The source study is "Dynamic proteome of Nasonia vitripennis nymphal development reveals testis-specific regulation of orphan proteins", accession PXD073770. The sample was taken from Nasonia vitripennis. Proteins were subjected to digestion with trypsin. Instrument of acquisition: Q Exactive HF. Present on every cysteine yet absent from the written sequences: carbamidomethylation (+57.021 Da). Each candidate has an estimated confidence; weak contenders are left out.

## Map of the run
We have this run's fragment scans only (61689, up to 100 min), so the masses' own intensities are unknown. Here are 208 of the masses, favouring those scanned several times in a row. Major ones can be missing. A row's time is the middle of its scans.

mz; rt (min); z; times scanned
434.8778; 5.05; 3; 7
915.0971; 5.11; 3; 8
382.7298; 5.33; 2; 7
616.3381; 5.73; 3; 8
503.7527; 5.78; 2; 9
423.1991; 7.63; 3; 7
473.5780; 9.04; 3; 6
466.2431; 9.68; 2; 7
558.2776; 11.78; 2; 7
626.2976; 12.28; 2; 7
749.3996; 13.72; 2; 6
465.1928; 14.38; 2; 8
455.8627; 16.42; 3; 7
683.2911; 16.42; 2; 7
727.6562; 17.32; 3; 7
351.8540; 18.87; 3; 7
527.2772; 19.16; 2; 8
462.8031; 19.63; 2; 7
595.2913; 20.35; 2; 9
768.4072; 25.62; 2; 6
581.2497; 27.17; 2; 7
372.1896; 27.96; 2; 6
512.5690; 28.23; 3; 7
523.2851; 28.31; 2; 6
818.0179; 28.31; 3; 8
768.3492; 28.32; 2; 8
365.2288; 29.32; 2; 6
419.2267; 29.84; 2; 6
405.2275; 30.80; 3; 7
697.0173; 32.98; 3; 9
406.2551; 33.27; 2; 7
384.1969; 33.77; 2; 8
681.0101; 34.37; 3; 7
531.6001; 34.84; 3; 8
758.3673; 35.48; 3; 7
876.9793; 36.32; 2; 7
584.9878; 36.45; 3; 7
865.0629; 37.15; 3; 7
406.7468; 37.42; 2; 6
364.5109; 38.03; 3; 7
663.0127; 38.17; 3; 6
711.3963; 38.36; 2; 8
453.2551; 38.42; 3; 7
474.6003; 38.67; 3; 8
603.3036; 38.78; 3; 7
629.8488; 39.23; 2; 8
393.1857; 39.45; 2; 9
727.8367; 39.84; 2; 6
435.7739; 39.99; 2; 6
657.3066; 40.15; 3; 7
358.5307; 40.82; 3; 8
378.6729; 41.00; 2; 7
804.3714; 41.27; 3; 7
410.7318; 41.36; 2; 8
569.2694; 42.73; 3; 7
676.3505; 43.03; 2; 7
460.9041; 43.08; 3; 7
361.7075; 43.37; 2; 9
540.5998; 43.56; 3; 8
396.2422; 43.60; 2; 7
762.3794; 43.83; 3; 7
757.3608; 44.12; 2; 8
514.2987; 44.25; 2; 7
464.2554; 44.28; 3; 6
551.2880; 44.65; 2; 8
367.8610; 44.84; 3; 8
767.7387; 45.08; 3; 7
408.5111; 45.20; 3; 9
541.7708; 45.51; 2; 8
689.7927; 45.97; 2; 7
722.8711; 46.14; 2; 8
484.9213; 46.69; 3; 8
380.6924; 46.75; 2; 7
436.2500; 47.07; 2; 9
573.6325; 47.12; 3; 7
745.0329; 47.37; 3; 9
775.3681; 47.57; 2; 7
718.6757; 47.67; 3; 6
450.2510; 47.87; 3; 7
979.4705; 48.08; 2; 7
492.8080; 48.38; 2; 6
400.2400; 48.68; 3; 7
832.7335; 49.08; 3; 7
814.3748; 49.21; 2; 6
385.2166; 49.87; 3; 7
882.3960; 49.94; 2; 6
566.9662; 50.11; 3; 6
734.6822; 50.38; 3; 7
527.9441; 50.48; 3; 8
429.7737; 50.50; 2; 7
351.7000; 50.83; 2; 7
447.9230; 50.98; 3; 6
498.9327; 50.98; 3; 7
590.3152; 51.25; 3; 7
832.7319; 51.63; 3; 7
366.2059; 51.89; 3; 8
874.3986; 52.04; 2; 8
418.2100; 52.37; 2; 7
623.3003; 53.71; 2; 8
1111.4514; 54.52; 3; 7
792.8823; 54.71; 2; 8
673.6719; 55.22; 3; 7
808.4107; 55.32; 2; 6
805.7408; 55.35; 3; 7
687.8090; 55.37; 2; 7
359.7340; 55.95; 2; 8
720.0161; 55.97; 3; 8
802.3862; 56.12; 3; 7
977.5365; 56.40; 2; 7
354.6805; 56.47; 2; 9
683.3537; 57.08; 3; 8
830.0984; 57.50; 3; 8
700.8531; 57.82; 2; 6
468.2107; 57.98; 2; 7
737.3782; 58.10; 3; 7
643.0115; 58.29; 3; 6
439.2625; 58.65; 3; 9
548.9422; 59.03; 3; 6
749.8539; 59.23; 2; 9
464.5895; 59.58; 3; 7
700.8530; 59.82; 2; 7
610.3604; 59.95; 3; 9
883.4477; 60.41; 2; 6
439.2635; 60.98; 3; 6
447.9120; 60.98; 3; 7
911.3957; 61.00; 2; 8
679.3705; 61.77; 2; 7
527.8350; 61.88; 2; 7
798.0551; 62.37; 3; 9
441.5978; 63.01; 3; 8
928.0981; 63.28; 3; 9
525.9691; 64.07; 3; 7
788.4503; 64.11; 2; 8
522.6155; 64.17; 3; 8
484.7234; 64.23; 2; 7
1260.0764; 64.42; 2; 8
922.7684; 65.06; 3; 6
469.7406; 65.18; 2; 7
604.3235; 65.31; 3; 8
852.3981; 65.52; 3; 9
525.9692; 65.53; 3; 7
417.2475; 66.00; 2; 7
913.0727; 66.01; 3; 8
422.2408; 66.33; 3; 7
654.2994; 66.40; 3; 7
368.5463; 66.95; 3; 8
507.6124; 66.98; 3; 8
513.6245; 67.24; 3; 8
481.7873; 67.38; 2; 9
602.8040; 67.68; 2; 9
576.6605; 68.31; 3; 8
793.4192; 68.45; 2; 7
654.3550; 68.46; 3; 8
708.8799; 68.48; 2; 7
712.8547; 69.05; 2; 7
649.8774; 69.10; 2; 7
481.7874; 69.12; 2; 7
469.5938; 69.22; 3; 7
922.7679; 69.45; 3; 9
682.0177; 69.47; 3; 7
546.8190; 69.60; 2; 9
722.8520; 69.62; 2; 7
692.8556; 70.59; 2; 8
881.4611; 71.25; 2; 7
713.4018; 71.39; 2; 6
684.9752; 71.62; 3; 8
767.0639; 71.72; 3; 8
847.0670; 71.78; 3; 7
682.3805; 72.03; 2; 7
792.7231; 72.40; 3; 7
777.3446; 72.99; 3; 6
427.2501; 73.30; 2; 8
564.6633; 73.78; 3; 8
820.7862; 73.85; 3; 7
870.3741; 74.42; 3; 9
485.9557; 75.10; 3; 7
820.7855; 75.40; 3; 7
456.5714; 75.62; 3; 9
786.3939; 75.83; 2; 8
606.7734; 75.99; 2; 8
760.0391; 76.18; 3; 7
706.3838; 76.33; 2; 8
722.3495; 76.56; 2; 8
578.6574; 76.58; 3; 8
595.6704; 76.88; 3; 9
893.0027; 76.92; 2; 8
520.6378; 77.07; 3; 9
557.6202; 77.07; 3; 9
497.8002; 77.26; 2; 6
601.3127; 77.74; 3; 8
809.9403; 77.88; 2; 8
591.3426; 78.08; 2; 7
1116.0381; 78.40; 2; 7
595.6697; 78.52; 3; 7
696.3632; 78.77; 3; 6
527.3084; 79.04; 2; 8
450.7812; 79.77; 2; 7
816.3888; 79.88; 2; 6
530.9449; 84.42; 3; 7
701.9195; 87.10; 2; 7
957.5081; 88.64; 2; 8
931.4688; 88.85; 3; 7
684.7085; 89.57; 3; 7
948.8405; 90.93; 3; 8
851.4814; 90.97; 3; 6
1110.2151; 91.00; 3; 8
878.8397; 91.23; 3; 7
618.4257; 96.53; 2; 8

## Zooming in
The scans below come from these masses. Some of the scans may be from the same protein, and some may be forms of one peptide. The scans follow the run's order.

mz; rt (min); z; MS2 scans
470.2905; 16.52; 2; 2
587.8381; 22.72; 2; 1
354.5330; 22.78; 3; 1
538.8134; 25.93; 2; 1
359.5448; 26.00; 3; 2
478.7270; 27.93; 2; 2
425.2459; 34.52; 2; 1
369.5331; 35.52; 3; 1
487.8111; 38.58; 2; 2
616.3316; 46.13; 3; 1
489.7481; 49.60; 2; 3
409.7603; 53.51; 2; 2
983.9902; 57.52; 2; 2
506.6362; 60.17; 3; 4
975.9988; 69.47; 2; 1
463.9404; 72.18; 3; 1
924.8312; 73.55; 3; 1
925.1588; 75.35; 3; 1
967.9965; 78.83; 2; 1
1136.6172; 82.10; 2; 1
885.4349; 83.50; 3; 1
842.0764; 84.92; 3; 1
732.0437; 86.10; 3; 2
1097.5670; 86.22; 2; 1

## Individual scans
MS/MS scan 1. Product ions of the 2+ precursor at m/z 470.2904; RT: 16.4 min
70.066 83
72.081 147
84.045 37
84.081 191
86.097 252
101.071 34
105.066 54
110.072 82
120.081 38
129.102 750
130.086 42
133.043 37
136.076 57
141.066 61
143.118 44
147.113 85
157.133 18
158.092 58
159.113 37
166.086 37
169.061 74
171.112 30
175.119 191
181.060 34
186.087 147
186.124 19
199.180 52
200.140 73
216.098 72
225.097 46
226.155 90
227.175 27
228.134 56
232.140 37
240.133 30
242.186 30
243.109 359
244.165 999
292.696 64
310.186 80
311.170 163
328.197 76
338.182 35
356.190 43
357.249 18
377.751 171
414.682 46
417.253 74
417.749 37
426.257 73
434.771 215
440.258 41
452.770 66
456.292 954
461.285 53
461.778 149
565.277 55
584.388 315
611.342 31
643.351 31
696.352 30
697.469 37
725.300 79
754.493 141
Fragment ions:
175.119: y1
456.292: y4
584.388: y5
292.696: y5 2+
697.469: y6
754.493: y7
377.751: y7 2+
434.771: y8 2+
186.087: b2
243.109: b3
356.190: b4
426.257: y8-NH3 2+
169.061: b2-NH3
225.097: b3-H2O
338.182: b4-H2O
158.092: a2
328.197: a4
461.285: prec-H2O 2+
461.778: prec-NH3 2+
143.118: internal GL-CO
171.112: internal GL
226.155: internal KP
242.186: internal LK
70.066: immonium P
84.081: immonium K-NH3
86.097: immonium L/I
Interpretation: ANGLKPIAR
Conf.: very strong
Protein: Uncharacterized protein (100115937, A0A7M7GG25)

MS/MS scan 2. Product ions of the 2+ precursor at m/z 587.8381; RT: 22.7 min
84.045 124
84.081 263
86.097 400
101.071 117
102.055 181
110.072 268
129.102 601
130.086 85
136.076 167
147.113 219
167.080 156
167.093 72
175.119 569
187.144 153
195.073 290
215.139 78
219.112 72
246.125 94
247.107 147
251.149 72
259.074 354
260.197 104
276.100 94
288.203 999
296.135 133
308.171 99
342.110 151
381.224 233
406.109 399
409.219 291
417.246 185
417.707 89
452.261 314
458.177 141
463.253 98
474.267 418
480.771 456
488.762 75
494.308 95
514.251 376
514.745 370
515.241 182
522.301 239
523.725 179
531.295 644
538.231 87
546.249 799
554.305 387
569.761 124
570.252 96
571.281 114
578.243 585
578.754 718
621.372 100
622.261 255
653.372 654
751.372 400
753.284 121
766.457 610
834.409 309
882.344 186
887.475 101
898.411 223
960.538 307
Fragment ions:
175.119: y1
288.203: y2
417.246: y3
554.305: y4
653.372: y5
766.457: y6
452.261: y7 2+
960.538: y8
480.771: y8 2+
531.295: y9 2+
215.139: b2
409.219: b4
522.301: b5
621.372: b6
887.475: b8
187.144: a2
381.224: a4
494.308: a5
296.135: internal TGH
308.171: internal GHL
84.045: immonium E-H2O
86.097: immonium L/I
102.055: immonium E
110.072: immonium H
Interpretation: ITGHLVHELR
Conf.: very strong
Protein: Uncharacterized protein (100115937, A0A7M7GG25)

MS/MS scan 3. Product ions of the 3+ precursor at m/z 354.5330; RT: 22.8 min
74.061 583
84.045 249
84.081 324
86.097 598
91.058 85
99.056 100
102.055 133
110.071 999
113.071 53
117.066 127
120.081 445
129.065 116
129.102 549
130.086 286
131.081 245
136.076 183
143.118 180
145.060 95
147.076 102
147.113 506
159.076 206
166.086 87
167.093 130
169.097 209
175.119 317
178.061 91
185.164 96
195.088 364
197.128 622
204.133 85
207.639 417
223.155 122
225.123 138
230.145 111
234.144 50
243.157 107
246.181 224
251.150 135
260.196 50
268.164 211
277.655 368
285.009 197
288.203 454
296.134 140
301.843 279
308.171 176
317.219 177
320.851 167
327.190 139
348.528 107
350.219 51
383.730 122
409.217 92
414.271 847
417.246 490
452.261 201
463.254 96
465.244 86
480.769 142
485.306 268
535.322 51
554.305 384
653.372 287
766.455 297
Relative to scan 2, the neutral mass is about 113.08 Da lighter. Shared peaks include scan 2's y1, y2, y3, y4, y5, y6, y7 2+ and y8 2+. Moved by the same mass: that scan's b4 to 296.134 (b3 here), b5 to 409.217 (b4 here).
Fragment ions:
175.119: y1
288.203: y2
417.246: y3
554.305: y4
277.655: y4 2+
653.372: y5
327.190: y5 2+
766.455: y6
383.730: y6 2+
452.261: y7 2+
301.843: y7 3+
480.769: y8 2+
320.851: y8 3+
159.076: b2
296.134: b3
409.217: b4
74.061: a1
131.081: a2
348.528: prec-H2O 3+
167.093: internal GH-CO
195.088: internal GH
223.155: internal HL-CO
251.150: internal HL
308.171: internal GHL
350.219: internal HLV
84.045: immonium E-H2O
86.097: immonium L/I
102.055: immonium E
110.071: immonium H
Interpretation: TGHLVHELR
Conf.: very strong
Protein: Uncharacterized protein (100115937, A0A7M7GG25)

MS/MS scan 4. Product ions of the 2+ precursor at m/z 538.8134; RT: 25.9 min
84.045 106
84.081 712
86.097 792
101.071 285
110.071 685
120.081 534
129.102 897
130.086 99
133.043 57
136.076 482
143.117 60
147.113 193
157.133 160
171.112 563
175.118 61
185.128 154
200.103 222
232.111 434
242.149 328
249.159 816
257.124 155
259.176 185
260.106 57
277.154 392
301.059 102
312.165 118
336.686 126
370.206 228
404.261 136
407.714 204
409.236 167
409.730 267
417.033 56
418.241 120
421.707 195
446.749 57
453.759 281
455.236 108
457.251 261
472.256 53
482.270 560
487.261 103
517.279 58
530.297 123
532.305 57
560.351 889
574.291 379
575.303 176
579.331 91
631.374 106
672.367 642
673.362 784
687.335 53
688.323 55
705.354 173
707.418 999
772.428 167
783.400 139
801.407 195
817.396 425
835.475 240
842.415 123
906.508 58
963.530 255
Fragment ions:
147.113: y1
404.261: y3
560.351: y5
707.418: y6
835.475: y7
418.241: y7 2+
906.508: y8
453.759: y8 2+
963.530: y9
482.270: y9 2+
171.112: b2
242.149: b3
370.206: b4
517.279: b5
574.291: b6
673.362: b7
129.102: y1-H2O
130.086: y1-NH3
409.236: y7-H2O 2+
409.730: y7-NH3 2+
457.251: b9-NH3 2+
143.117: a2
530.297: prec-NH3 2+
200.103: internal AQ
257.124: internal GAQ
84.045: immonium Q-NH3
84.081: immonium K-NH3
86.097: immonium L/I
101.071: immonium Q
120.081: immonium F
Interpretation: LGAQFGVTRK
Conf.: very strong
Protein: Uncharacterized protein (100115937, A0A7M7GG25)

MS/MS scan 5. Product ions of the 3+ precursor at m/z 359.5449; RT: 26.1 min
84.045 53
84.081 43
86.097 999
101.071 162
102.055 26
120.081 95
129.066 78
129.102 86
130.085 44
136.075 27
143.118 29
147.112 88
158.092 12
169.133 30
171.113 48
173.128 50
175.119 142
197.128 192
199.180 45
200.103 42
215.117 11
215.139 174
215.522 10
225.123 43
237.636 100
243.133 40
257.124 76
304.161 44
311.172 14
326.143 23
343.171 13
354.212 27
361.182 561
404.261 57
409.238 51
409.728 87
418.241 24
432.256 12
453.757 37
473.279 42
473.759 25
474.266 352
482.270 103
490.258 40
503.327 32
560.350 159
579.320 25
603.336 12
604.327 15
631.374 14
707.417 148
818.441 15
The same neutral mass as scan 4, in a different charge state and at about the same time. The peaks in common include that scan's b2, y1, y3, y5, y6, y7 2+, y8 2+ and y9 2+.
Fragment ions:
147.112: y1
404.261: y3
503.327: y4
560.350: y5
707.417: y6
354.212: y6 2+
418.241: y7 2+
453.757: y8 2+
482.270: y9 2+
171.113: b2
129.102: y1-H2O
130.085: y1-NH3
818.441: y7-NH3
409.238: y7-H2O 2+
409.728: y7-NH3 2+
473.759: y9-NH3 2+
143.118: a2
129.066: internal GA
200.103: internal AQ
257.124: internal GAQ
84.045: immonium Q-NH3
84.081: immonium K-NH3
86.097: immonium L/I
101.071: immonium Q
120.081: immonium F
Interpretation: LGAQFGVTRK
Conf.: very strong
Protein: Uncharacterized protein (100115937, A0A7M7GG25)

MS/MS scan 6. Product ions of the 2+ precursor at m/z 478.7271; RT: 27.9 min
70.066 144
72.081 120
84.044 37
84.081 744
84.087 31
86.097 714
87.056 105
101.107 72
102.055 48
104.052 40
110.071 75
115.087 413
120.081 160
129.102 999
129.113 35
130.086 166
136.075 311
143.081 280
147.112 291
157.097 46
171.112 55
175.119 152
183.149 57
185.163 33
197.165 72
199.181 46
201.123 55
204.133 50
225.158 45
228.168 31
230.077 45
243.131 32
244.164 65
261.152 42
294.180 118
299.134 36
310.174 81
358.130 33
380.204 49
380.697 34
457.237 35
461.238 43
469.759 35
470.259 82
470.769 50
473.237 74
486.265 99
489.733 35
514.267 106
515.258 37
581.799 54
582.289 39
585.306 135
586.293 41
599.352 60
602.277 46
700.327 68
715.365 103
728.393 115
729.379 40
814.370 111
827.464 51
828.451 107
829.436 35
Fragment ions:
147.112: y1
294.180: y2
457.237: y3
514.267: y4
585.306: y5
700.327: y6
814.370: y7
143.081: b2
129.102: y1-H2O
130.086: y1-NH3
115.087: a2
84.081: immonium K-NH3
87.056: immonium N
101.107: immonium K
120.081: immonium F
136.075: immonium Y
Interpretation: AANDAGYFK
Conf.: very strong
Protein: Uncharacterized protein (100115937, A0A7M7GG25)
Apparently also in the isolation window: KVELPVDR/2 at m/z 478.28, with y1 175.119, b2 228.168, y4 486.265, y5 599.352, y6 728.393, y7 827.464

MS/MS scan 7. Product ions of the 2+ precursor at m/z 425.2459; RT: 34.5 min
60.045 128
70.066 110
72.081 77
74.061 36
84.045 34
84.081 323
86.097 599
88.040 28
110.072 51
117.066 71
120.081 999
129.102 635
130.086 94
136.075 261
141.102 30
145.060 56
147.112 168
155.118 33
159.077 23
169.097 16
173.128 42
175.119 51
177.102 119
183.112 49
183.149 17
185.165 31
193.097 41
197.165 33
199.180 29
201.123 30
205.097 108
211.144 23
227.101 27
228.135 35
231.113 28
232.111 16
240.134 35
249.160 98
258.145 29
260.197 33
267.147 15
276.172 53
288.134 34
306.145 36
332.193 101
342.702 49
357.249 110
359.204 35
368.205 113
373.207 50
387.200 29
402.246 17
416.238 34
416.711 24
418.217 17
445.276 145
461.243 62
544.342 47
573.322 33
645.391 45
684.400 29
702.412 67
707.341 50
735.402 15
Fragment ions:
147.112: y1
332.193: y3
445.276: y4
544.342: y5
645.391: y6
702.412: y7
205.097: b2
306.145: b3
129.102: y1-H2O
130.086: y1-NH3
258.145: y2-NH3
684.400: y7-H2O
342.702: y7-H2O 2+
288.134: b3-H2O
387.200: b4-H2O
177.102: a2
416.238: prec-H2O 2+
159.077: internal GT
173.128: internal TV-CO
183.112: internal TV-H2O
201.123: internal TV
72.081: immonium V
74.061: immonium T
84.045: immonium Q-NH3
84.081: immonium K-NH3
86.097: immonium L/I
120.081: immonium F
Interpretation: FGTVLGQK
Conf.: very strong
Protein: Uncharacterized protein (100115937, A0A7M7GG25)

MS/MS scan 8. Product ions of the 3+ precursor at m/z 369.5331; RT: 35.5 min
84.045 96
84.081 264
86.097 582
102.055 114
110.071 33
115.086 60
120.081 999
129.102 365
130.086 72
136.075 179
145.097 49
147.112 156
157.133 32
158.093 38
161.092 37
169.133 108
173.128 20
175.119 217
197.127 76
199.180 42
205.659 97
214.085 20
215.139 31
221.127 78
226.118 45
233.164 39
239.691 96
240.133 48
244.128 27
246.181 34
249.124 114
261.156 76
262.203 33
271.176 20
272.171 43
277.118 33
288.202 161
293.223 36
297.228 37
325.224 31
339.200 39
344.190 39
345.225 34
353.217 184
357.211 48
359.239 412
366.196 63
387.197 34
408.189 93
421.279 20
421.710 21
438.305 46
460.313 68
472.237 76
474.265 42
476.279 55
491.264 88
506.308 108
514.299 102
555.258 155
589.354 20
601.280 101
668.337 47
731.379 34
Fragment ions:
175.119: y1
288.202: y2
359.239: y3
506.308: y4
357.211: b3
472.237: b4
601.280: b5
158.093: y1-NH3
271.176: y2-NH3
240.133: b2-H2O
339.200: b3-H2O
249.124: internal EF-CO
277.118: internal EF
84.045: immonium E-H2O
84.081: immonium K-NH3
86.097: immonium L/I
102.055: immonium E
120.081: immonium F
Interpretation: KEVDEFALR
Conf.: very strong
Protein: Uncharacterized protein (100115937, A0A7M7GG25)
Apparently also in the isolation window: IKPVLFM(+15.99)NK/3 at m/z 369.22, with y1 147.112, y2 261.156, y3 408.189, b4 438.305, y4 555.258, y5 668.337

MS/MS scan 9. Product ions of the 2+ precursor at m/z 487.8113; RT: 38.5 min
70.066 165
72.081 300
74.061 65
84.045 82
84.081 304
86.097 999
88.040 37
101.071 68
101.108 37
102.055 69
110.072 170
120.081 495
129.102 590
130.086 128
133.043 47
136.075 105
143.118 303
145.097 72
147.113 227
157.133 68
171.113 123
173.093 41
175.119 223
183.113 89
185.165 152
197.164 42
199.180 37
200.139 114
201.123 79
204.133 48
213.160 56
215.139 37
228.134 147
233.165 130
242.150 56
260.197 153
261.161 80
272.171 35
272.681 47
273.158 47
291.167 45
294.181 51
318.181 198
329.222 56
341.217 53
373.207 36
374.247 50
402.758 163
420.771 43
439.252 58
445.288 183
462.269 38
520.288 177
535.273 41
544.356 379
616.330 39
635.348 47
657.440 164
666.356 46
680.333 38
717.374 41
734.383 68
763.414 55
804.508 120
Fragment ions:
175.119: y1
374.247: y3
445.288: y4
544.356: y5
272.681: y5 2+
657.440: y6
329.222: y6 2+
804.508: y7
402.758: y7 2+
171.113: b2
318.181: b3
143.118: a2
185.165: internal IV-CO
200.139: internal AK
213.160: internal IV
233.165: internal IF-CO
242.150: internal VAA
261.161: internal IF
72.081: immonium V
84.081: immonium K-NH3
86.097: immonium L/I
101.108: immonium K
120.081: immonium F
Interpretation: GIFIVAAKR
Conf.: very strong
Protein: Uncharacterized protein (100115937, A0A7M7GG25)

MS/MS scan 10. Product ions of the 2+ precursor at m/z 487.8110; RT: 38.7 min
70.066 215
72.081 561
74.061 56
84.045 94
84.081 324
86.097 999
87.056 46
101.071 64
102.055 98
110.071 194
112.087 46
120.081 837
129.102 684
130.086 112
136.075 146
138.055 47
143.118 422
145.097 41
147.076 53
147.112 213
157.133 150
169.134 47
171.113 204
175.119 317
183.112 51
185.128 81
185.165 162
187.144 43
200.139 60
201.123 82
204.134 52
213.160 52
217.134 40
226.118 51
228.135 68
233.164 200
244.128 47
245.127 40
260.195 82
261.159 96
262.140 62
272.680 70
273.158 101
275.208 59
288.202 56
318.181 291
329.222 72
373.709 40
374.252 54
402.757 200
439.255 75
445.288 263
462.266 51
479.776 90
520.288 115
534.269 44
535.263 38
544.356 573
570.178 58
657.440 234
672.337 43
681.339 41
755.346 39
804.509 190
Same precursor as scan 9 and at about the same time. Recurring here: that scan's y3, y4, y5, y5 2+, y6, y6 2+, y7 and y7 2+.
Fragment ions:
175.119: y1
374.252: y3
445.288: y4
544.356: y5
272.680: y5 2+
657.440: y6
329.222: y6 2+
804.509: y7
402.757: y7 2+
171.113: b2
318.181: b3
143.118: a2
185.165: internal IV-CO
200.139: internal AK
213.160: internal IV
233.164: internal IF-CO
261.159: internal IF
72.081: immonium V
84.081: immonium K-NH3
86.097: immonium L/I
112.087: immonium R-NH3
120.081: immonium F
Interpretation: GIFIVAAKR
Conf.: very strong
Protein: Uncharacterized protein (100115937, A0A7M7GG25)

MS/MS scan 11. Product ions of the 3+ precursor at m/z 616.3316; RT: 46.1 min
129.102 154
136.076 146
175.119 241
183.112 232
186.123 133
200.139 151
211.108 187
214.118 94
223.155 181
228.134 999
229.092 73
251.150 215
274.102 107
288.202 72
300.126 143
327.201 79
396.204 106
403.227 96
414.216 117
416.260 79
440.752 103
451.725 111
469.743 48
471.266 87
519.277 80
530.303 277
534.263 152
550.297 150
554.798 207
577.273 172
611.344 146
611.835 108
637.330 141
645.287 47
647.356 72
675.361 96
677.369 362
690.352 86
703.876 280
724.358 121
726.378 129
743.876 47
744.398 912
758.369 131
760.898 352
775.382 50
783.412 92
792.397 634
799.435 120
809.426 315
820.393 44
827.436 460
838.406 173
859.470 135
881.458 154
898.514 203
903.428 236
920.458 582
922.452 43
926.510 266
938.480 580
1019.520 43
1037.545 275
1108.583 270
Fragment ions:
175.119: y1
534.263: y6
744.398: y8
881.458: y9
938.480: y10
469.743: y10 2+
1037.545: y11
519.277: y11 2+
1108.583: y12
554.798: y12 2+
675.361: y15 2+
703.876: y16 2+
760.898: y17 2+
228.134: b2
327.201: b3
211.108: b2-NH3
677.369: b15-NH3 2+
200.139: a2
186.123: internal NV-CO
214.118: internal NV
229.092: internal NGG
Interpretation: LNVNGGAIAVGHPLGASGSR
Conf.: very strong
Protein: Uncharacterized protein (100115937, A0A7M7GG25)

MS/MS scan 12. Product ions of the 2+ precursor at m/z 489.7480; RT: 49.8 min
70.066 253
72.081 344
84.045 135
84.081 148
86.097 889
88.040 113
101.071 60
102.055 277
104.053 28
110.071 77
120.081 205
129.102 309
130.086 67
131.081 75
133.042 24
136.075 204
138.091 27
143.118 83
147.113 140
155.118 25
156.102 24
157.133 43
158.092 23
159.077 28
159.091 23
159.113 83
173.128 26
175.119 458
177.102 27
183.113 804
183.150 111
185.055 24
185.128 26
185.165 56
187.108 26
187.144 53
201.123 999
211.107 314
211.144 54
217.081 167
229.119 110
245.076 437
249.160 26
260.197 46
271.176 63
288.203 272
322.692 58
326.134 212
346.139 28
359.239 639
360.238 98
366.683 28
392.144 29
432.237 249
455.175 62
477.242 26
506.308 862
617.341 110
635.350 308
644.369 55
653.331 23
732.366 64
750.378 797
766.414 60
Compared with scan 8, the neutral mass is about 128.10 Da lighter. Recurring here: scan 8's y1, y2, y3 and y4. Moved by the same mass: scan 8's b3 to 229.119 (b2 here).
Fragment ions:
175.119: y1
288.203: y2
359.239: y3
506.308: y4
635.350: y5
750.378: y6
229.119: b2
158.092: y1-NH3
271.176: y2-NH3
617.341: y5-H2O
732.366: y6-H2O
366.683: y6-H2O 2+
211.107: b2-H2O
326.134: b3-H2O
455.175: b4-H2O
102.055: a1
201.123: a2
157.133: internal AL-CO
185.128: internal AL
217.081: internal DE-CO
245.076: internal DE
392.144: internal DEF
72.081: immonium V
84.045: immonium E-H2O
86.097: immonium L/I
88.040: immonium D
120.081: immonium F
Interpretation: EVDEFALR
Conf.: very strong
Protein: Uncharacterized protein (100115937, A0A7M7GG25)

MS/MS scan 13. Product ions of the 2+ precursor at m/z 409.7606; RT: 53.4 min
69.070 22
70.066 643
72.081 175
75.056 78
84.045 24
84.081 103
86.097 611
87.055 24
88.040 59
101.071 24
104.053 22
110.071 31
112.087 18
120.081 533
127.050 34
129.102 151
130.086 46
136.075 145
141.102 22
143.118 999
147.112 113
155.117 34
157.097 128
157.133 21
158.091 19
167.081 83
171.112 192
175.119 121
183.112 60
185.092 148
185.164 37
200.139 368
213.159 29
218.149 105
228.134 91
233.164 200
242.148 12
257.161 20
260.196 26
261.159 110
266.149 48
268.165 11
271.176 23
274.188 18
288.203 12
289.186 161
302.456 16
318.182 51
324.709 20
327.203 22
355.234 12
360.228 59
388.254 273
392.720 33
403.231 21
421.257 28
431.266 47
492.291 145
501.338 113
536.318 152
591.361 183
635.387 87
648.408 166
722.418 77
Against scan 10, this peptide measures about 156.10 Da lighter. Recurring here: scan 10's b2 and b3. Moved by the same mass: scan 10's y3 to 218.149 (y2 here), y4 to 289.186 (y3 here), y5 to 388.254 (y4 here), y6 to 501.338 (y5 here), y7 to 648.408 (y6 here).
Fragment ions:
147.112: y1
218.149: y2
289.186: y3
388.254: y4
501.338: y5
648.408: y6
324.709: y6 2+
171.112: b2
318.182: b3
431.266: b4
129.102: y1-H2O
130.086: y1-NH3
200.139: y2-H2O
271.176: y3-H2O
143.118: a2
185.164: internal IV-CO
213.159: internal IV
233.164: internal IF-CO
242.148: internal VAA
261.159: internal IF
355.234: internal IVAA
360.228: internal FIV
72.081: immonium V
84.081: immonium K-NH3
86.097: immonium L/I
120.081: immonium F
Interpretation: GIFIVAAK
Conf.: very strong
Protein: Uncharacterized protein (100115937, A0A7M7GG25)
Apparently also in the isolation window: NLVAFVR/2 at m/z 409.75, with y1 175.119, b2 228.134, y2 274.188, b3 327.203, y3 421.257, y4 492.291, y5 591.361

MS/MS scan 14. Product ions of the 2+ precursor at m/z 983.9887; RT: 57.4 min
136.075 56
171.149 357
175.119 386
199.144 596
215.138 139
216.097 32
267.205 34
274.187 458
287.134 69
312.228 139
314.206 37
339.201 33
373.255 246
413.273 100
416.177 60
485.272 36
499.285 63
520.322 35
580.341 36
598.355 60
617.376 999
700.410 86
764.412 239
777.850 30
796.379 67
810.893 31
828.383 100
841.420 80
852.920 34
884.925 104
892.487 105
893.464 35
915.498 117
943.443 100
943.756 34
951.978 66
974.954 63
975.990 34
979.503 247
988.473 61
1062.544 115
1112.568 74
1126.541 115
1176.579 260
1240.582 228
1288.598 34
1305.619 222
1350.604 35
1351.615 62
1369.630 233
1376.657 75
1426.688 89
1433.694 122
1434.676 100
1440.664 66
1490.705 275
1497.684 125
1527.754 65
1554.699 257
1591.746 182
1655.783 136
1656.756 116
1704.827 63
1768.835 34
Fragment ions:
175.119: y1
274.187: y2
373.255: y3
520.322: y4
617.376: y5
764.412: y6
979.503: y8
1126.541: y9
1240.582: y10
1369.630: y11
1440.664: y12
1497.684: y13
1554.699: y14
777.850: y14 2+
828.383: y15 2+
1768.835: y16
884.925: y16 2+
199.144: b2
312.228: b3
413.273: b4
598.355: b7
988.473: b10
1350.604: b13
700.410: y6-CH4SO
915.498: y8-CH4SO
1062.544: y9-CH4SO
1176.579: y10-CH4SO
1305.619: y11-CH4SO
1351.615: y11-H2O
1376.657: y12-CH4SO
1490.705: y14-CH4SO
1591.746: y15-CH4SO
796.379: y15-CH4SO 2+
1704.827: y16-CH4SO
852.920: y16-CH4SO 2+
580.341: b7-H2O
171.149: a2
215.138: internal LT
216.097: internal SQ
287.134: internal TGGA
314.206: internal VLT
Interpretation: VVLTGGAENM(+15.99)SQM(+15.99)PFVVR
Conf.: very strong
Protein: Uncharacterized protein (100115937, A0A7M7GG25)

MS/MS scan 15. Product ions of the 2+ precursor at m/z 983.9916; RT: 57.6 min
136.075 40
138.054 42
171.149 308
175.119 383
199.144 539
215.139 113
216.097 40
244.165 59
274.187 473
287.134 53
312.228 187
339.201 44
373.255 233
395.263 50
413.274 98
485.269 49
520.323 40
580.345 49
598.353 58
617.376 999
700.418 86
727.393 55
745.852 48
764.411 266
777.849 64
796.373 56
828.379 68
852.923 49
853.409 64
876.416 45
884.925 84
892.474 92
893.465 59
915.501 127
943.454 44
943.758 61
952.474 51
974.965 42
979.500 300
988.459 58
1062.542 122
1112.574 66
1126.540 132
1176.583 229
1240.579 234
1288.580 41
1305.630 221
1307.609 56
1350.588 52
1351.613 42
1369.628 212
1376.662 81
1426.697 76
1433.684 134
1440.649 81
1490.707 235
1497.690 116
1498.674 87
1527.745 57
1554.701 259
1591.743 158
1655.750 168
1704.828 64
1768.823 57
Same precursor as scan 14 and at about the same time. The peaks in common include scan 14's y11, y12, y13, y14, y14 2+, y15 2+, y16 and y16 2+.
Fragment ions:
175.119: y1
274.187: y2
373.255: y3
520.323: y4
617.376: y5
764.411: y6
892.474: y7
979.500: y8
1126.540: y9
1240.579: y10
1369.628: y11
1440.649: y12
1497.690: y13
1554.701: y14
777.849: y14 2+
1655.750: y15
828.379: y15 2+
1768.823: y16
884.925: y16 2+
199.144: b2
312.228: b3
413.274: b4
598.353: b7
727.393: b8
1350.588: b13
700.418: y6-CH4SO
915.501: y8-CH4SO
1062.542: y9-CH4SO
1176.583: y10-CH4SO
1305.630: y11-CH4SO
1351.613: y11-H2O
1376.662: y12-CH4SO
1433.684: y13-CH4SO
1490.707: y14-CH4SO
745.852: y14-CH4SO 2+
1591.743: y15-CH4SO
1704.828: y16-CH4SO
852.923: y16-CH4SO 2+
876.416: y16-NH3 2+
395.263: b4-H2O
580.345: b7-H2O
171.149: a2
215.139: internal LT
216.097: internal SQ
287.134: internal TGGA
Interpretation: VVLTGGAENM(+15.99)SQM(+15.99)PFVVR
Conf.: very strong
Protein: Uncharacterized protein (100115937, A0A7M7GG25)

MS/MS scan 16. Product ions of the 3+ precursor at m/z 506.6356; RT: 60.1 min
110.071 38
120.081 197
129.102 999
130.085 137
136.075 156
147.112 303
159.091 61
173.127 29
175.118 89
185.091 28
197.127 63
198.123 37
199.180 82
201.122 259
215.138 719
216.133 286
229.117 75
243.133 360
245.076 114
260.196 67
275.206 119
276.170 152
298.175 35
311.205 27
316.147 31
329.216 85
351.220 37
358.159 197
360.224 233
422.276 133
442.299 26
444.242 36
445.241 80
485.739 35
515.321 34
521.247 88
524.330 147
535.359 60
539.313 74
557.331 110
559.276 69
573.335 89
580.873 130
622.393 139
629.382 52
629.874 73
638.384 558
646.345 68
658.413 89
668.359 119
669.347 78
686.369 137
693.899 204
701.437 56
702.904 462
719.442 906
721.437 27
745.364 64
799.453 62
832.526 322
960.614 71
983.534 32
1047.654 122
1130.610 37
Fragment ions:
147.112: y1
275.206: y2
422.276: y3
535.359: y4
622.393: y5
719.442: y6
360.224: y6 2+
832.526: y7
960.614: y8
1047.654: y9
524.330: y9 2+
580.873: y10 2+
638.384: y11 2+
702.904: y12 2+
243.133: b2
358.159: b3
686.369: b6
799.453: b7
983.534: b9
129.102: y1-H2O
130.085: y1-NH3
701.437: y6-H2O
351.220: y6-H2O 2+
515.321: y9-H2O 2+
629.382: y11-H2O 2+
629.874: y11-NH3 2+
693.899: y12-H2O 2+
668.359: b6-H2O
669.347: b6-NH3
215.138: a2
173.127: internal LS-CO
185.091: internal PS
198.123: internal SK-H2O
201.122: internal LS
216.133: internal SK
229.117: internal DL
245.076: internal ED
276.170: internal FK
298.175: internal LPS
311.205: internal LSK-H2O
316.147: internal DLS
329.216: internal LSK
442.299: internal LSKL
444.242: internal DLSK
445.241: internal PSIF
573.335: internal PSIFK
120.081: immonium F
Interpretation: IEDLSKLPSIFKK
Conf.: very strong
Protein: Uncharacterized protein (100115937, A0A7M7GG25)

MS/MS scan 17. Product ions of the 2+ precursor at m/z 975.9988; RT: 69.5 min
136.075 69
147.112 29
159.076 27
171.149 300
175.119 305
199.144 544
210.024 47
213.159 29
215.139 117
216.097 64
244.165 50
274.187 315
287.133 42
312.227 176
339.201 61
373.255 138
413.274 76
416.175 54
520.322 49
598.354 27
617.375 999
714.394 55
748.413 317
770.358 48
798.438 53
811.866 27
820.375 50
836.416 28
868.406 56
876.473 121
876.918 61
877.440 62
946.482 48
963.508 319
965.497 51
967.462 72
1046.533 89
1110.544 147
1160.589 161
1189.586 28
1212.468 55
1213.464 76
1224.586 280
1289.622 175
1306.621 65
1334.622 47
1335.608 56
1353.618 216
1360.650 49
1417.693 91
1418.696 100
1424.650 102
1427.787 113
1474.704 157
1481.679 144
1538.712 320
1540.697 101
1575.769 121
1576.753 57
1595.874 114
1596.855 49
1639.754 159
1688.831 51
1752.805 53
Against scan 14, this peptide measures about 15.98 Da lighter. Recurring here: that scan's b3, b4, b7, y1, y2, y3, y4 and y5. Moved by the same mass: scan 14's b13 to 1334.622, y8 to 963.508, y9 to 1110.544, y10 to 1224.586, y13 to 1481.679.
Fragment ions:
175.119: y1
274.187: y2
373.255: y3
520.322: y4
617.375: y5
748.413: y6
876.473: y7
963.508: y8
1110.544: y9
1224.586: y10
1353.618: y11
1424.650: y12
1481.679: y13
1538.712: y14
1639.754: y15
820.375: y15 2+
876.918: y16 2+
199.144: b2
312.227: b3
413.274: b4
598.354: b7
1334.622: b13
946.482: y8-NH3
1160.589: y10-CH4SO
1289.622: y11-CH4SO
1335.608: y11-H2O
1417.693: y13-CH4SO
1474.704: y14-CH4SO
811.866: y15-NH3 2+
1688.831: y16-CH4SO
868.406: y16-NH3 2+
171.149: a2
159.076: internal TG
213.159: internal VL
215.139: internal LT
216.097: internal SQ
287.133: internal TGGA
1418.696: y13-CH4SO iso1
Interpretation: VVLTGGAENM(+15.99)SQMPFVVR
Conf.: strong
Protein: Uncharacterized protein (100115937, A0A7M7GG25)

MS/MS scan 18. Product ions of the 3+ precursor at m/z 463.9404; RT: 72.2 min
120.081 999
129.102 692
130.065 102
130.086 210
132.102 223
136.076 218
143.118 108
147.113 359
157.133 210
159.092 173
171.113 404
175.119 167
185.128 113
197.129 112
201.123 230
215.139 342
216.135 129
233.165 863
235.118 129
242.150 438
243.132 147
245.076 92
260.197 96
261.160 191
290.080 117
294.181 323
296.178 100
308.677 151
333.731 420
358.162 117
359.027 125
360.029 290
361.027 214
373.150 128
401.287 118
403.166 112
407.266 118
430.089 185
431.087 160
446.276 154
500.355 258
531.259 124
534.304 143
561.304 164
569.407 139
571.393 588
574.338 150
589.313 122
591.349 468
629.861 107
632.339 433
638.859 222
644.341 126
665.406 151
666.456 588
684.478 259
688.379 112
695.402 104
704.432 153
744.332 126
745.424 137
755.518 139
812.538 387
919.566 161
Compared with scan 16, this peptide measures about 128.09 Da lighter. Recurring here: scan 16's b2, b3 and y1. Shifted by that mass, divided by the ion's charge: that scan's y4 to 407.266 (y3 here), y6 to 591.349 (y5 here), y6 2+ to 296.178 (y5 2+ here), y7 to 704.432 (y6 here), y9 to 919.566 (y8 here).
Fragment ions:
147.113: y1
294.181: y2
407.266: y3
591.349: y5
296.178: y5 2+
704.432: y6
919.566: y8
574.338: y10 2+
638.859: y11 2+
243.132: b2
358.162: b3
129.102: y1-H2O
130.086: y1-NH3
629.861: y11-H2O 2+
215.139: a2
695.402: prec 2+
120.081: immonium F
Interpretation: IEDLSKLPSIFK
Conf.: strong
Protein: Uncharacterized protein (100115937, A0A7M7GG25)
Apparently also in the isolation window: LGALAVLIR/2 at m/z 463.31, with b2 171.113, y1 175.119, b3 242.150, y3 401.287, y4 500.355, y5 571.393, y6 684.478, y7 755.518, y8 812.538

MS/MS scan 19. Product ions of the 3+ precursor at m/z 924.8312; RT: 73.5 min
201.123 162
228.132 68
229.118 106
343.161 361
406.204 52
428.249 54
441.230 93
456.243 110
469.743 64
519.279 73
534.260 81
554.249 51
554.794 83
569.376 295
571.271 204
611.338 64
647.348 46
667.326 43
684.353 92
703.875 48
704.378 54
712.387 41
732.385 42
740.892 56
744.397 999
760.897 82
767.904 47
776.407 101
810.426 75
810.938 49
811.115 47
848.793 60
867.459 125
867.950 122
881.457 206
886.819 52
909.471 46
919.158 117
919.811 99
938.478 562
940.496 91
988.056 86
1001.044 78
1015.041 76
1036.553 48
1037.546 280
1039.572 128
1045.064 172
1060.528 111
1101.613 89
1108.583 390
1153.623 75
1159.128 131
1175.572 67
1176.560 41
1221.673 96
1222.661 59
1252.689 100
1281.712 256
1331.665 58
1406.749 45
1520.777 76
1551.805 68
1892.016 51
Relative to scan 11, the neutral mass is about 925.50 Da heavier. Shared peaks include scan 11's y10, y10 2+, y11, y11 2+, y12, y12 2+, y16 2+ and y17 2+. Moved by the same mass: that scan's b2 to 1153.623 (b10 here), b3 to 1252.689 (b11 here).
Fragment ions:
406.204: y4
534.260: y6
647.348: y7
744.397: y8
881.457: y9
441.230: y9 2+
938.478: y10
469.743: y10 2+
1037.546: y11
519.279: y11 2+
1108.583: y12
554.794: y12 2+
1221.673: y13
611.338: y13 2+
1406.749: y16
703.875: y16 2+
1520.777: y17
760.897: y17 2+
810.426: y18 2+
867.459: y19 2+
988.056: y21 2+
1045.064: y22 2+
1101.613: y23 2+
1159.128: y24 2+
848.793: y26 3+
229.118: b2
343.161: b3
456.243: b4
571.271: b5
684.353: b6
1039.572: b9
1153.623: b10
1252.689: b11
712.387: b13 2+
740.892: b14 2+
1551.805: b15
776.407: b15 2+
1892.016: b19
1015.041: b20 2+
1036.553: y22-NH3 2+
554.249: b5-NH3
667.326: b6-NH3
909.471: b8-NH3
732.385: b14-NH3 2+
767.904: b15-NH3 2+
201.123: a2
428.249: a4
919.158: prec-NH3 3+
228.132: internal LN
704.378: y16 2+ iso1
Interpretation: DLNLDINKLNVNGGAIAVGHPLGASGSR
Conf.: very strong
Protein: Uncharacterized protein (100115937, A0A7M7GG25)

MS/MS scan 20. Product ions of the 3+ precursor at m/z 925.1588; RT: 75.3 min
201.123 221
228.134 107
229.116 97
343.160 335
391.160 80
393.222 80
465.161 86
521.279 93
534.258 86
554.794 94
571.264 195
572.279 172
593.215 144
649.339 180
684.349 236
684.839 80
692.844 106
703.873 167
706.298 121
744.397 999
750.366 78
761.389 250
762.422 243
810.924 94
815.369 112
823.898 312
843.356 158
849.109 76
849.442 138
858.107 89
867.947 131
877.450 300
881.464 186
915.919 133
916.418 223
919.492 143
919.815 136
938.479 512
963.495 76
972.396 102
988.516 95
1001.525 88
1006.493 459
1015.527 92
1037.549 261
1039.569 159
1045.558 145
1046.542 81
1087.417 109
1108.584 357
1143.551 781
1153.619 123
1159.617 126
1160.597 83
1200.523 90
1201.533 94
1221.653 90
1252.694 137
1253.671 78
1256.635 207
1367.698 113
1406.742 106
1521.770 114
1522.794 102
Against scan 19, the neutral mass is about 0.98 Da heavier. Recurring here: that scan's y9, y10, y11, y12, y12 2+, y13, y16 and y16 2+. Moved by the same mass, divided by the ion's charge: that scan's b20 2+ to 1015.527, y17 to 1521.770, y17 2+ to 761.389, y18 2+ to 810.924, y19 2+ to 867.947.
Fragment ions:
534.258: y6
744.397: y8
881.464: y9
938.479: y10
1037.549: y11
1108.584: y12
554.794: y12 2+
1221.653: y13
1406.742: y16
703.873: y16 2+
1521.770: y17
761.389: y17 2+
810.924: y18 2+
867.947: y19 2+
1045.558: y22 2+
1159.617: y24 2+
229.116: b2
343.160: b3
571.264: b5
684.349: b6
1039.569: b9
1153.619: b10
1252.694: b11
1367.698: b12
1015.527: b20 2+
201.123: a2
919.492: prec-NH3 3+
228.134: internal LN
Interpretation: DLNLDINKLNVN(+0.98)GGAIAVGHPLGASGSR
Conf.: very strong
Protein: Uncharacterized protein (100115937, A0A7M7GG25)

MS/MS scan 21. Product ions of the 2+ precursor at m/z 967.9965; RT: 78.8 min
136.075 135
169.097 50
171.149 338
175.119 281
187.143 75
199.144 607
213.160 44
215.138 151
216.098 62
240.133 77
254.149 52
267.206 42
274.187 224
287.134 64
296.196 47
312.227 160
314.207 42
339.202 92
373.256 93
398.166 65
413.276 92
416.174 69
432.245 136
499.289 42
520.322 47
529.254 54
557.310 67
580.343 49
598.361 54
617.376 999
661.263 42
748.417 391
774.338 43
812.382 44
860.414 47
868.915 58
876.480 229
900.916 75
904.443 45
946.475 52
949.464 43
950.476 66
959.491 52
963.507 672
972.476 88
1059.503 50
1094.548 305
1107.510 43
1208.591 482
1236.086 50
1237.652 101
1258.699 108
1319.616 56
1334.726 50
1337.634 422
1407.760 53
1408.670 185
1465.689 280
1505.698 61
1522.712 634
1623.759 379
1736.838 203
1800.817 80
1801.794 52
Relative to scan 17, this peptide measures about 16.00 Da lighter. Recurring here: that scan's y1, y2, y3, y4, y5, y6, y7 and y8. Shifted by that mass: that scan's y9 to 1094.548, y10 to 1208.591, y11 to 1337.634, y12 to 1408.670, y13 to 1465.689.
Fragment ions:
175.119: y1
274.187: y2
373.256: y3
520.322: y4
617.376: y5
748.417: y6
876.480: y7
963.507: y8
1094.548: y9
1208.591: y10
1337.634: y11
1408.670: y12
1465.689: y13
1522.712: y14
1623.759: y15
812.382: y15 2+
1736.838: y16
199.144: b2
312.227: b3
413.276: b4
598.361: b7
972.476: b10
1059.503: b11
946.475: y8-NH3
1319.616: y11-H2O
1505.698: y14-NH3
860.414: y16-NH3 2+
580.343: b7-H2O
171.149: a2
187.143: internal LT-CO
213.160: internal VL
215.138: internal LT
216.098: internal SQ
287.134: internal TGGA
296.196: internal VLT-H2O
314.207: internal VLT
Interpretation: VVLTGGAENMSQMPFVVR
Conf.: very strong
Protein: Uncharacterized protein (100115937, A0A7M7GG25)

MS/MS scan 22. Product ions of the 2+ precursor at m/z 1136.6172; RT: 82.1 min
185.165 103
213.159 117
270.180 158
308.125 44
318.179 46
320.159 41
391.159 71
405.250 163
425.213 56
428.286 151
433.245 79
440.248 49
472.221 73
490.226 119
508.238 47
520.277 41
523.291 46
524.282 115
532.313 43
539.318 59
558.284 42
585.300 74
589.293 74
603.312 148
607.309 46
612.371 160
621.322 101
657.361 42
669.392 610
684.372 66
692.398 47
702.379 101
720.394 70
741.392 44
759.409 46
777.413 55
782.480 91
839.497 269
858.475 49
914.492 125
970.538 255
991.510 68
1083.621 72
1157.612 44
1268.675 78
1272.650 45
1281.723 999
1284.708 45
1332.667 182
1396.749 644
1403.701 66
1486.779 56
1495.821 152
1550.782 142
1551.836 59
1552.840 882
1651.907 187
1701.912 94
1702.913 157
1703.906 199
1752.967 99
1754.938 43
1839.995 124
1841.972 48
Fragment ions:
428.286: y4
612.371: y6
669.392: y7
782.480: y8
839.497: y9
970.538: y10
1083.621: y11
1281.723: y13
1396.749: y14
1495.821: y15
1552.840: y16
1651.907: y17
1752.967: y18
1839.995: y19
213.159: b2
270.180: b3
433.245: b4
520.277: b5
621.322: b6
720.394: b7
777.413: b8
991.510: b10
603.312: b6-H2O
702.379: b7-H2O
759.409: b8-H2O
858.475: b9-H2O
185.165: a2
405.250: a4
692.398: a7
308.125: internal GYS
320.159: internal VGY
Interpretation: LVGYSTVGVDPTIMGIGPSPAIK
Conf.: very strong
Protein: Uncharacterized protein (100115937, A0A7M7GG25)

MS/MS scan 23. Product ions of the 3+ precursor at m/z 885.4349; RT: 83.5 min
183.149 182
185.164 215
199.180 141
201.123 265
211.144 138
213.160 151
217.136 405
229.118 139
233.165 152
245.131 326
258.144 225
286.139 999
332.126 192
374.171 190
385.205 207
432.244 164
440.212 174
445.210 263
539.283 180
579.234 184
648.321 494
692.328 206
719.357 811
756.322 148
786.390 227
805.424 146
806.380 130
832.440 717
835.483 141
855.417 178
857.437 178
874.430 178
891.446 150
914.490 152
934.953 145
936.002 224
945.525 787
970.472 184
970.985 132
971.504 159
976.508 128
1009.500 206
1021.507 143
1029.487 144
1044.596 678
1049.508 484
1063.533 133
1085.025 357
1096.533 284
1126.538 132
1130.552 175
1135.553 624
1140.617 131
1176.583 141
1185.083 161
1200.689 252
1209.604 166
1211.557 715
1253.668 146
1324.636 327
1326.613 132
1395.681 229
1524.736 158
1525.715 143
Fragment ions:
432.244: y4
648.321: y6
719.357: y7
832.440: y8
945.525: y9
1044.596: y10
1200.689: y12
891.446: y18 2+
934.953: y19 2+
970.472: y20 2+
1049.508: y22 2+
1085.025: y23 2+
1135.553: y24 2+
1185.083: y25 2+
286.139: b3
385.205: b4
786.390: b9
1126.538: y24-H2O 2+
539.283: b6-H2O
855.417: b10-H2O
258.144: a3
185.164: internal LV-CO
201.123: internal VT
213.160: internal LV
Interpretation: DGLVTAGTASGVCDGAGVVILASEDAVK + a sodium ion in place of a proton (+21.982 Da) (site open)
Conf.: strong
Protein: Uncharacterized protein (100115937, A0A7M7GG25)

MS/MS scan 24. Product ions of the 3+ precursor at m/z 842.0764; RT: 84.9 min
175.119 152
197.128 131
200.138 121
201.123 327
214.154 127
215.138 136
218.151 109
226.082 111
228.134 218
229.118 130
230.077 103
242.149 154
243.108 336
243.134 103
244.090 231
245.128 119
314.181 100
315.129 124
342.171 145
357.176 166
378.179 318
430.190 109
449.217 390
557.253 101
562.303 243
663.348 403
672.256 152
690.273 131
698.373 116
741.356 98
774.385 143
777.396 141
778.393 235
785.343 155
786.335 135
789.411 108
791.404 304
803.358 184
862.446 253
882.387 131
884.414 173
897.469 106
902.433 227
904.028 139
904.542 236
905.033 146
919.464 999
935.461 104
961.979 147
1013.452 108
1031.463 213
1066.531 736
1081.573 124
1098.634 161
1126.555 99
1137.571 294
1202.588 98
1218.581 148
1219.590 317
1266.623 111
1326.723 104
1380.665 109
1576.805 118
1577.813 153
Fragment ions:
218.151: y2
378.179: y3
449.217: y4
562.303: y5
663.348: y6
791.404: y7
862.446: y8
919.464: y9
1066.531: y10
1137.571: y11
1266.623: y12
1380.665: y13
201.123: b2
430.190: b4
690.273: b6
803.358: b7
902.433: b8
1031.463: b9
200.138: y2-H2O
774.385: y7-NH3
672.256: b6-H2O
785.343: b7-H2O
786.335: b7-NH3
884.414: b8-H2O
1013.452: b9-H2O
1126.555: b10-H2O
197.128: internal TL-H2O
215.138: internal TL
228.134: internal LN
229.118: internal VE
230.077: internal ND
243.134: internal EL
315.129: internal NEA
357.176: internal EIN
Interpretation: SLNDMELVEINEAFGAQTLACAK
Conf.: very strong
Protein: Uncharacterized protein (100115937, A0A7M7GG25)

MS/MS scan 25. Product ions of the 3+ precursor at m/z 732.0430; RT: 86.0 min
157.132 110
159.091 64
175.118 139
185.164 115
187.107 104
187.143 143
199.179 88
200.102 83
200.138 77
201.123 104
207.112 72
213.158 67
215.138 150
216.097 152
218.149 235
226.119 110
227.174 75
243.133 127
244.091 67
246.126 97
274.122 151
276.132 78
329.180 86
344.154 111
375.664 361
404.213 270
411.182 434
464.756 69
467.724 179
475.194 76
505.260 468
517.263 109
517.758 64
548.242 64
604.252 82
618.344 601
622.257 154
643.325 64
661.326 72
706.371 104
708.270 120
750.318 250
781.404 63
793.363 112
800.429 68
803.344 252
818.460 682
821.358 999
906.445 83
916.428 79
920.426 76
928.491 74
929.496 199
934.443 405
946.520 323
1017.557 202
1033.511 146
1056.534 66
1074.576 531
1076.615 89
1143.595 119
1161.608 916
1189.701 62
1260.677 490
Fragment ions:
218.149: y2
404.213: y4
505.260: y5
618.344: y6
818.460: y8
946.520: y9
1017.557: y10
1074.576: y11
1161.608: y12
1260.677: y13
274.122: b2
475.194: b5
750.318: b7
821.358: b8
934.443: b9
1033.511: b10
200.138: y2-H2O
201.123: y2-NH3
329.180: y3-H2O
929.496: y9-NH3
464.756: y9-H2O 2+
1143.595: y12-H2O
604.252: b6-H2O
803.344: b8-H2O
916.428: b9-H2O
246.126: a2
793.363: a8
906.445: a9
185.164: internal IV-CO
187.107: internal VS
187.143: internal LT-CO
199.179: internal IL-CO
200.102: internal QA
213.158: internal IV
215.138: internal LT
216.097: internal QS
227.174: internal IL
276.132: internal FQ
344.154: internal SGAQ
Interpretation: LCGSGFQAIVSGAQSILTGEAK
Conf.: very strong
Protein: Uncharacterized protein (100115937, A0A7M7GG25)

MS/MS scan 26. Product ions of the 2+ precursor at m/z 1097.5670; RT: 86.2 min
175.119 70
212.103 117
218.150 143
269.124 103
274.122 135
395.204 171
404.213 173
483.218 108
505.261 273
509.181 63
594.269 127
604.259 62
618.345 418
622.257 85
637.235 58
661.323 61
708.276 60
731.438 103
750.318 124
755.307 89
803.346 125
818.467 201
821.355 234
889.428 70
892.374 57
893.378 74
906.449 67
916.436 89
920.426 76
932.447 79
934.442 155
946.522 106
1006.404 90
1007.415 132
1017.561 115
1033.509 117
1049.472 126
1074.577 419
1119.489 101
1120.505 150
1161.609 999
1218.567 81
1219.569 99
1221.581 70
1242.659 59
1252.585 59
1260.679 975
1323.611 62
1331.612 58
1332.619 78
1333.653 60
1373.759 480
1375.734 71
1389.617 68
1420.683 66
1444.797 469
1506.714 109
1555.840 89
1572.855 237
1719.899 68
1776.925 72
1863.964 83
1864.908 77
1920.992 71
The same neutral mass as scan 25, in a different charge state and at about the same time. The peaks in common include scan 25's y5, y6, y8, y9, y10, y11, y12 and y13.
Fragment ions:
218.150: y2
404.213: y4
505.261: y5
618.345: y6
731.438: y7
818.467: y8
946.522: y9
1017.561: y10
1074.577: y11
1161.609: y12
1260.679: y13
1373.759: y14
1444.797: y15
1572.855: y16
1776.925: y18
1863.964: y19
1920.992: y20
274.122: b2
622.257: b6
750.318: b7
821.355: b8
934.442: b9
1033.509: b10
1242.659: y13-H2O
1555.840: y16-NH3
604.259: b6-H2O
803.346: b8-H2O
916.436: b9-H2O
594.269: a6
906.449: a9
Interpretation: LCGSGFQAIVSGAQSILTGEAK
Conf.: very strong
Protein: Uncharacterized protein (100115937, A0A7M7GG25)

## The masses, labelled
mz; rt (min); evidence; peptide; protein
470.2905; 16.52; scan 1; ANGLKPIAR; Uncharacterized protein (A0A7M7GG25)
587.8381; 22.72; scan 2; ITGHLVHELR; Uncharacterized protein (A0A7M7GG25)
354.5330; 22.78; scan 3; TGHLVHELR; Uncharacterized protein (A0A7M7GG25)
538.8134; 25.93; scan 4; LGAQFGVTRK; Uncharacterized protein (A0A7M7GG25)
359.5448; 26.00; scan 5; LGAQFGVTRK; Uncharacterized protein (A0A7M7GG25)
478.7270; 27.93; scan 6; AANDAGYFK; Uncharacterized protein (A0A7M7GG25)
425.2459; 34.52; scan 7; FGTVLGQK; Uncharacterized protein (A0A7M7GG25)
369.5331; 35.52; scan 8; KEVDEFALR; Uncharacterized protein (A0A7M7GG25)
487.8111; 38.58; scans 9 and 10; GIFIVAAKR; Uncharacterized protein (A0A7M7GG25)
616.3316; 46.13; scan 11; LNVNGGAIAVGHPLGASGSR; Uncharacterized protein (A0A7M7GG25)
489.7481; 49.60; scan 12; EVDEFALR; Uncharacterized protein (A0A7M7GG25)
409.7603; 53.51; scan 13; GIFIVAAK; Uncharacterized protein (A0A7M7GG25)
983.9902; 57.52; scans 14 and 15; VVLTGGAENM(+15.99)SQM(+15.99)PFVVR; Uncharacterized protein (A0A7M7GG25)
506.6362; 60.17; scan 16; IEDLSKLPSIFKK; Uncharacterized protein (A0A7M7GG25)
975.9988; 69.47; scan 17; VVLTGGAENM(+15.99)SQMPFVVR; Uncharacterized protein (A0A7M7GG25)
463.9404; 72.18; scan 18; IEDLSKLPSIFK; Uncharacterized protein (A0A7M7GG25)
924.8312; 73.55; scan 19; DLNLDINKLNVNGGAIAVGHPLGASGSR; Uncharacterized protein (A0A7M7GG25)
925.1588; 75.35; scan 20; DLNLDINKLNVN(+0.98)GGAIAVGHPLGASGSR; Uncharacterized protein (A0A7M7GG25)
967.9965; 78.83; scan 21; VVLTGGAENMSQMPFVVR; Uncharacterized protein (A0A7M7GG25)
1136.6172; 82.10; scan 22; LVGYSTVGVDPTIMGIGPSPAIK; Uncharacterized protein (A0A7M7GG25)
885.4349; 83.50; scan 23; DGLVTAGTASGVCDGAGVVILASEDAVK plus a sodium ion in place of a proton (+21.982 Da), site not determined; Uncharacterized protein (A0A7M7GG25)
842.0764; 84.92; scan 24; SLNDMELVEINEAFGAQTLACAK; Uncharacterized protein (A0A7M7GG25)
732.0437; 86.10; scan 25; LCGSGFQAIVSGAQSILTGEAK; Uncharacterized protein (A0A7M7GG25)
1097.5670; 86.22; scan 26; LCGSGFQAIVSGAQSILTGEAK; Uncharacterized protein (A0A7M7GG25)

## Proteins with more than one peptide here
- Scans 1, 2, 3, 4, 5, 6, 7, 8, 9, 10, 11, 12, 13, 14, 15, 16, 17, 18, 19, 20, 21, 22, 23, 24, 25 and 26: 19 peptides of Uncharacterized protein (100115937, A0A7M7GG25). These scans cover residues 7-15, 93-132, 136-143, 170-187, 194-202, 231-303 and 312-372 of its 399 residues.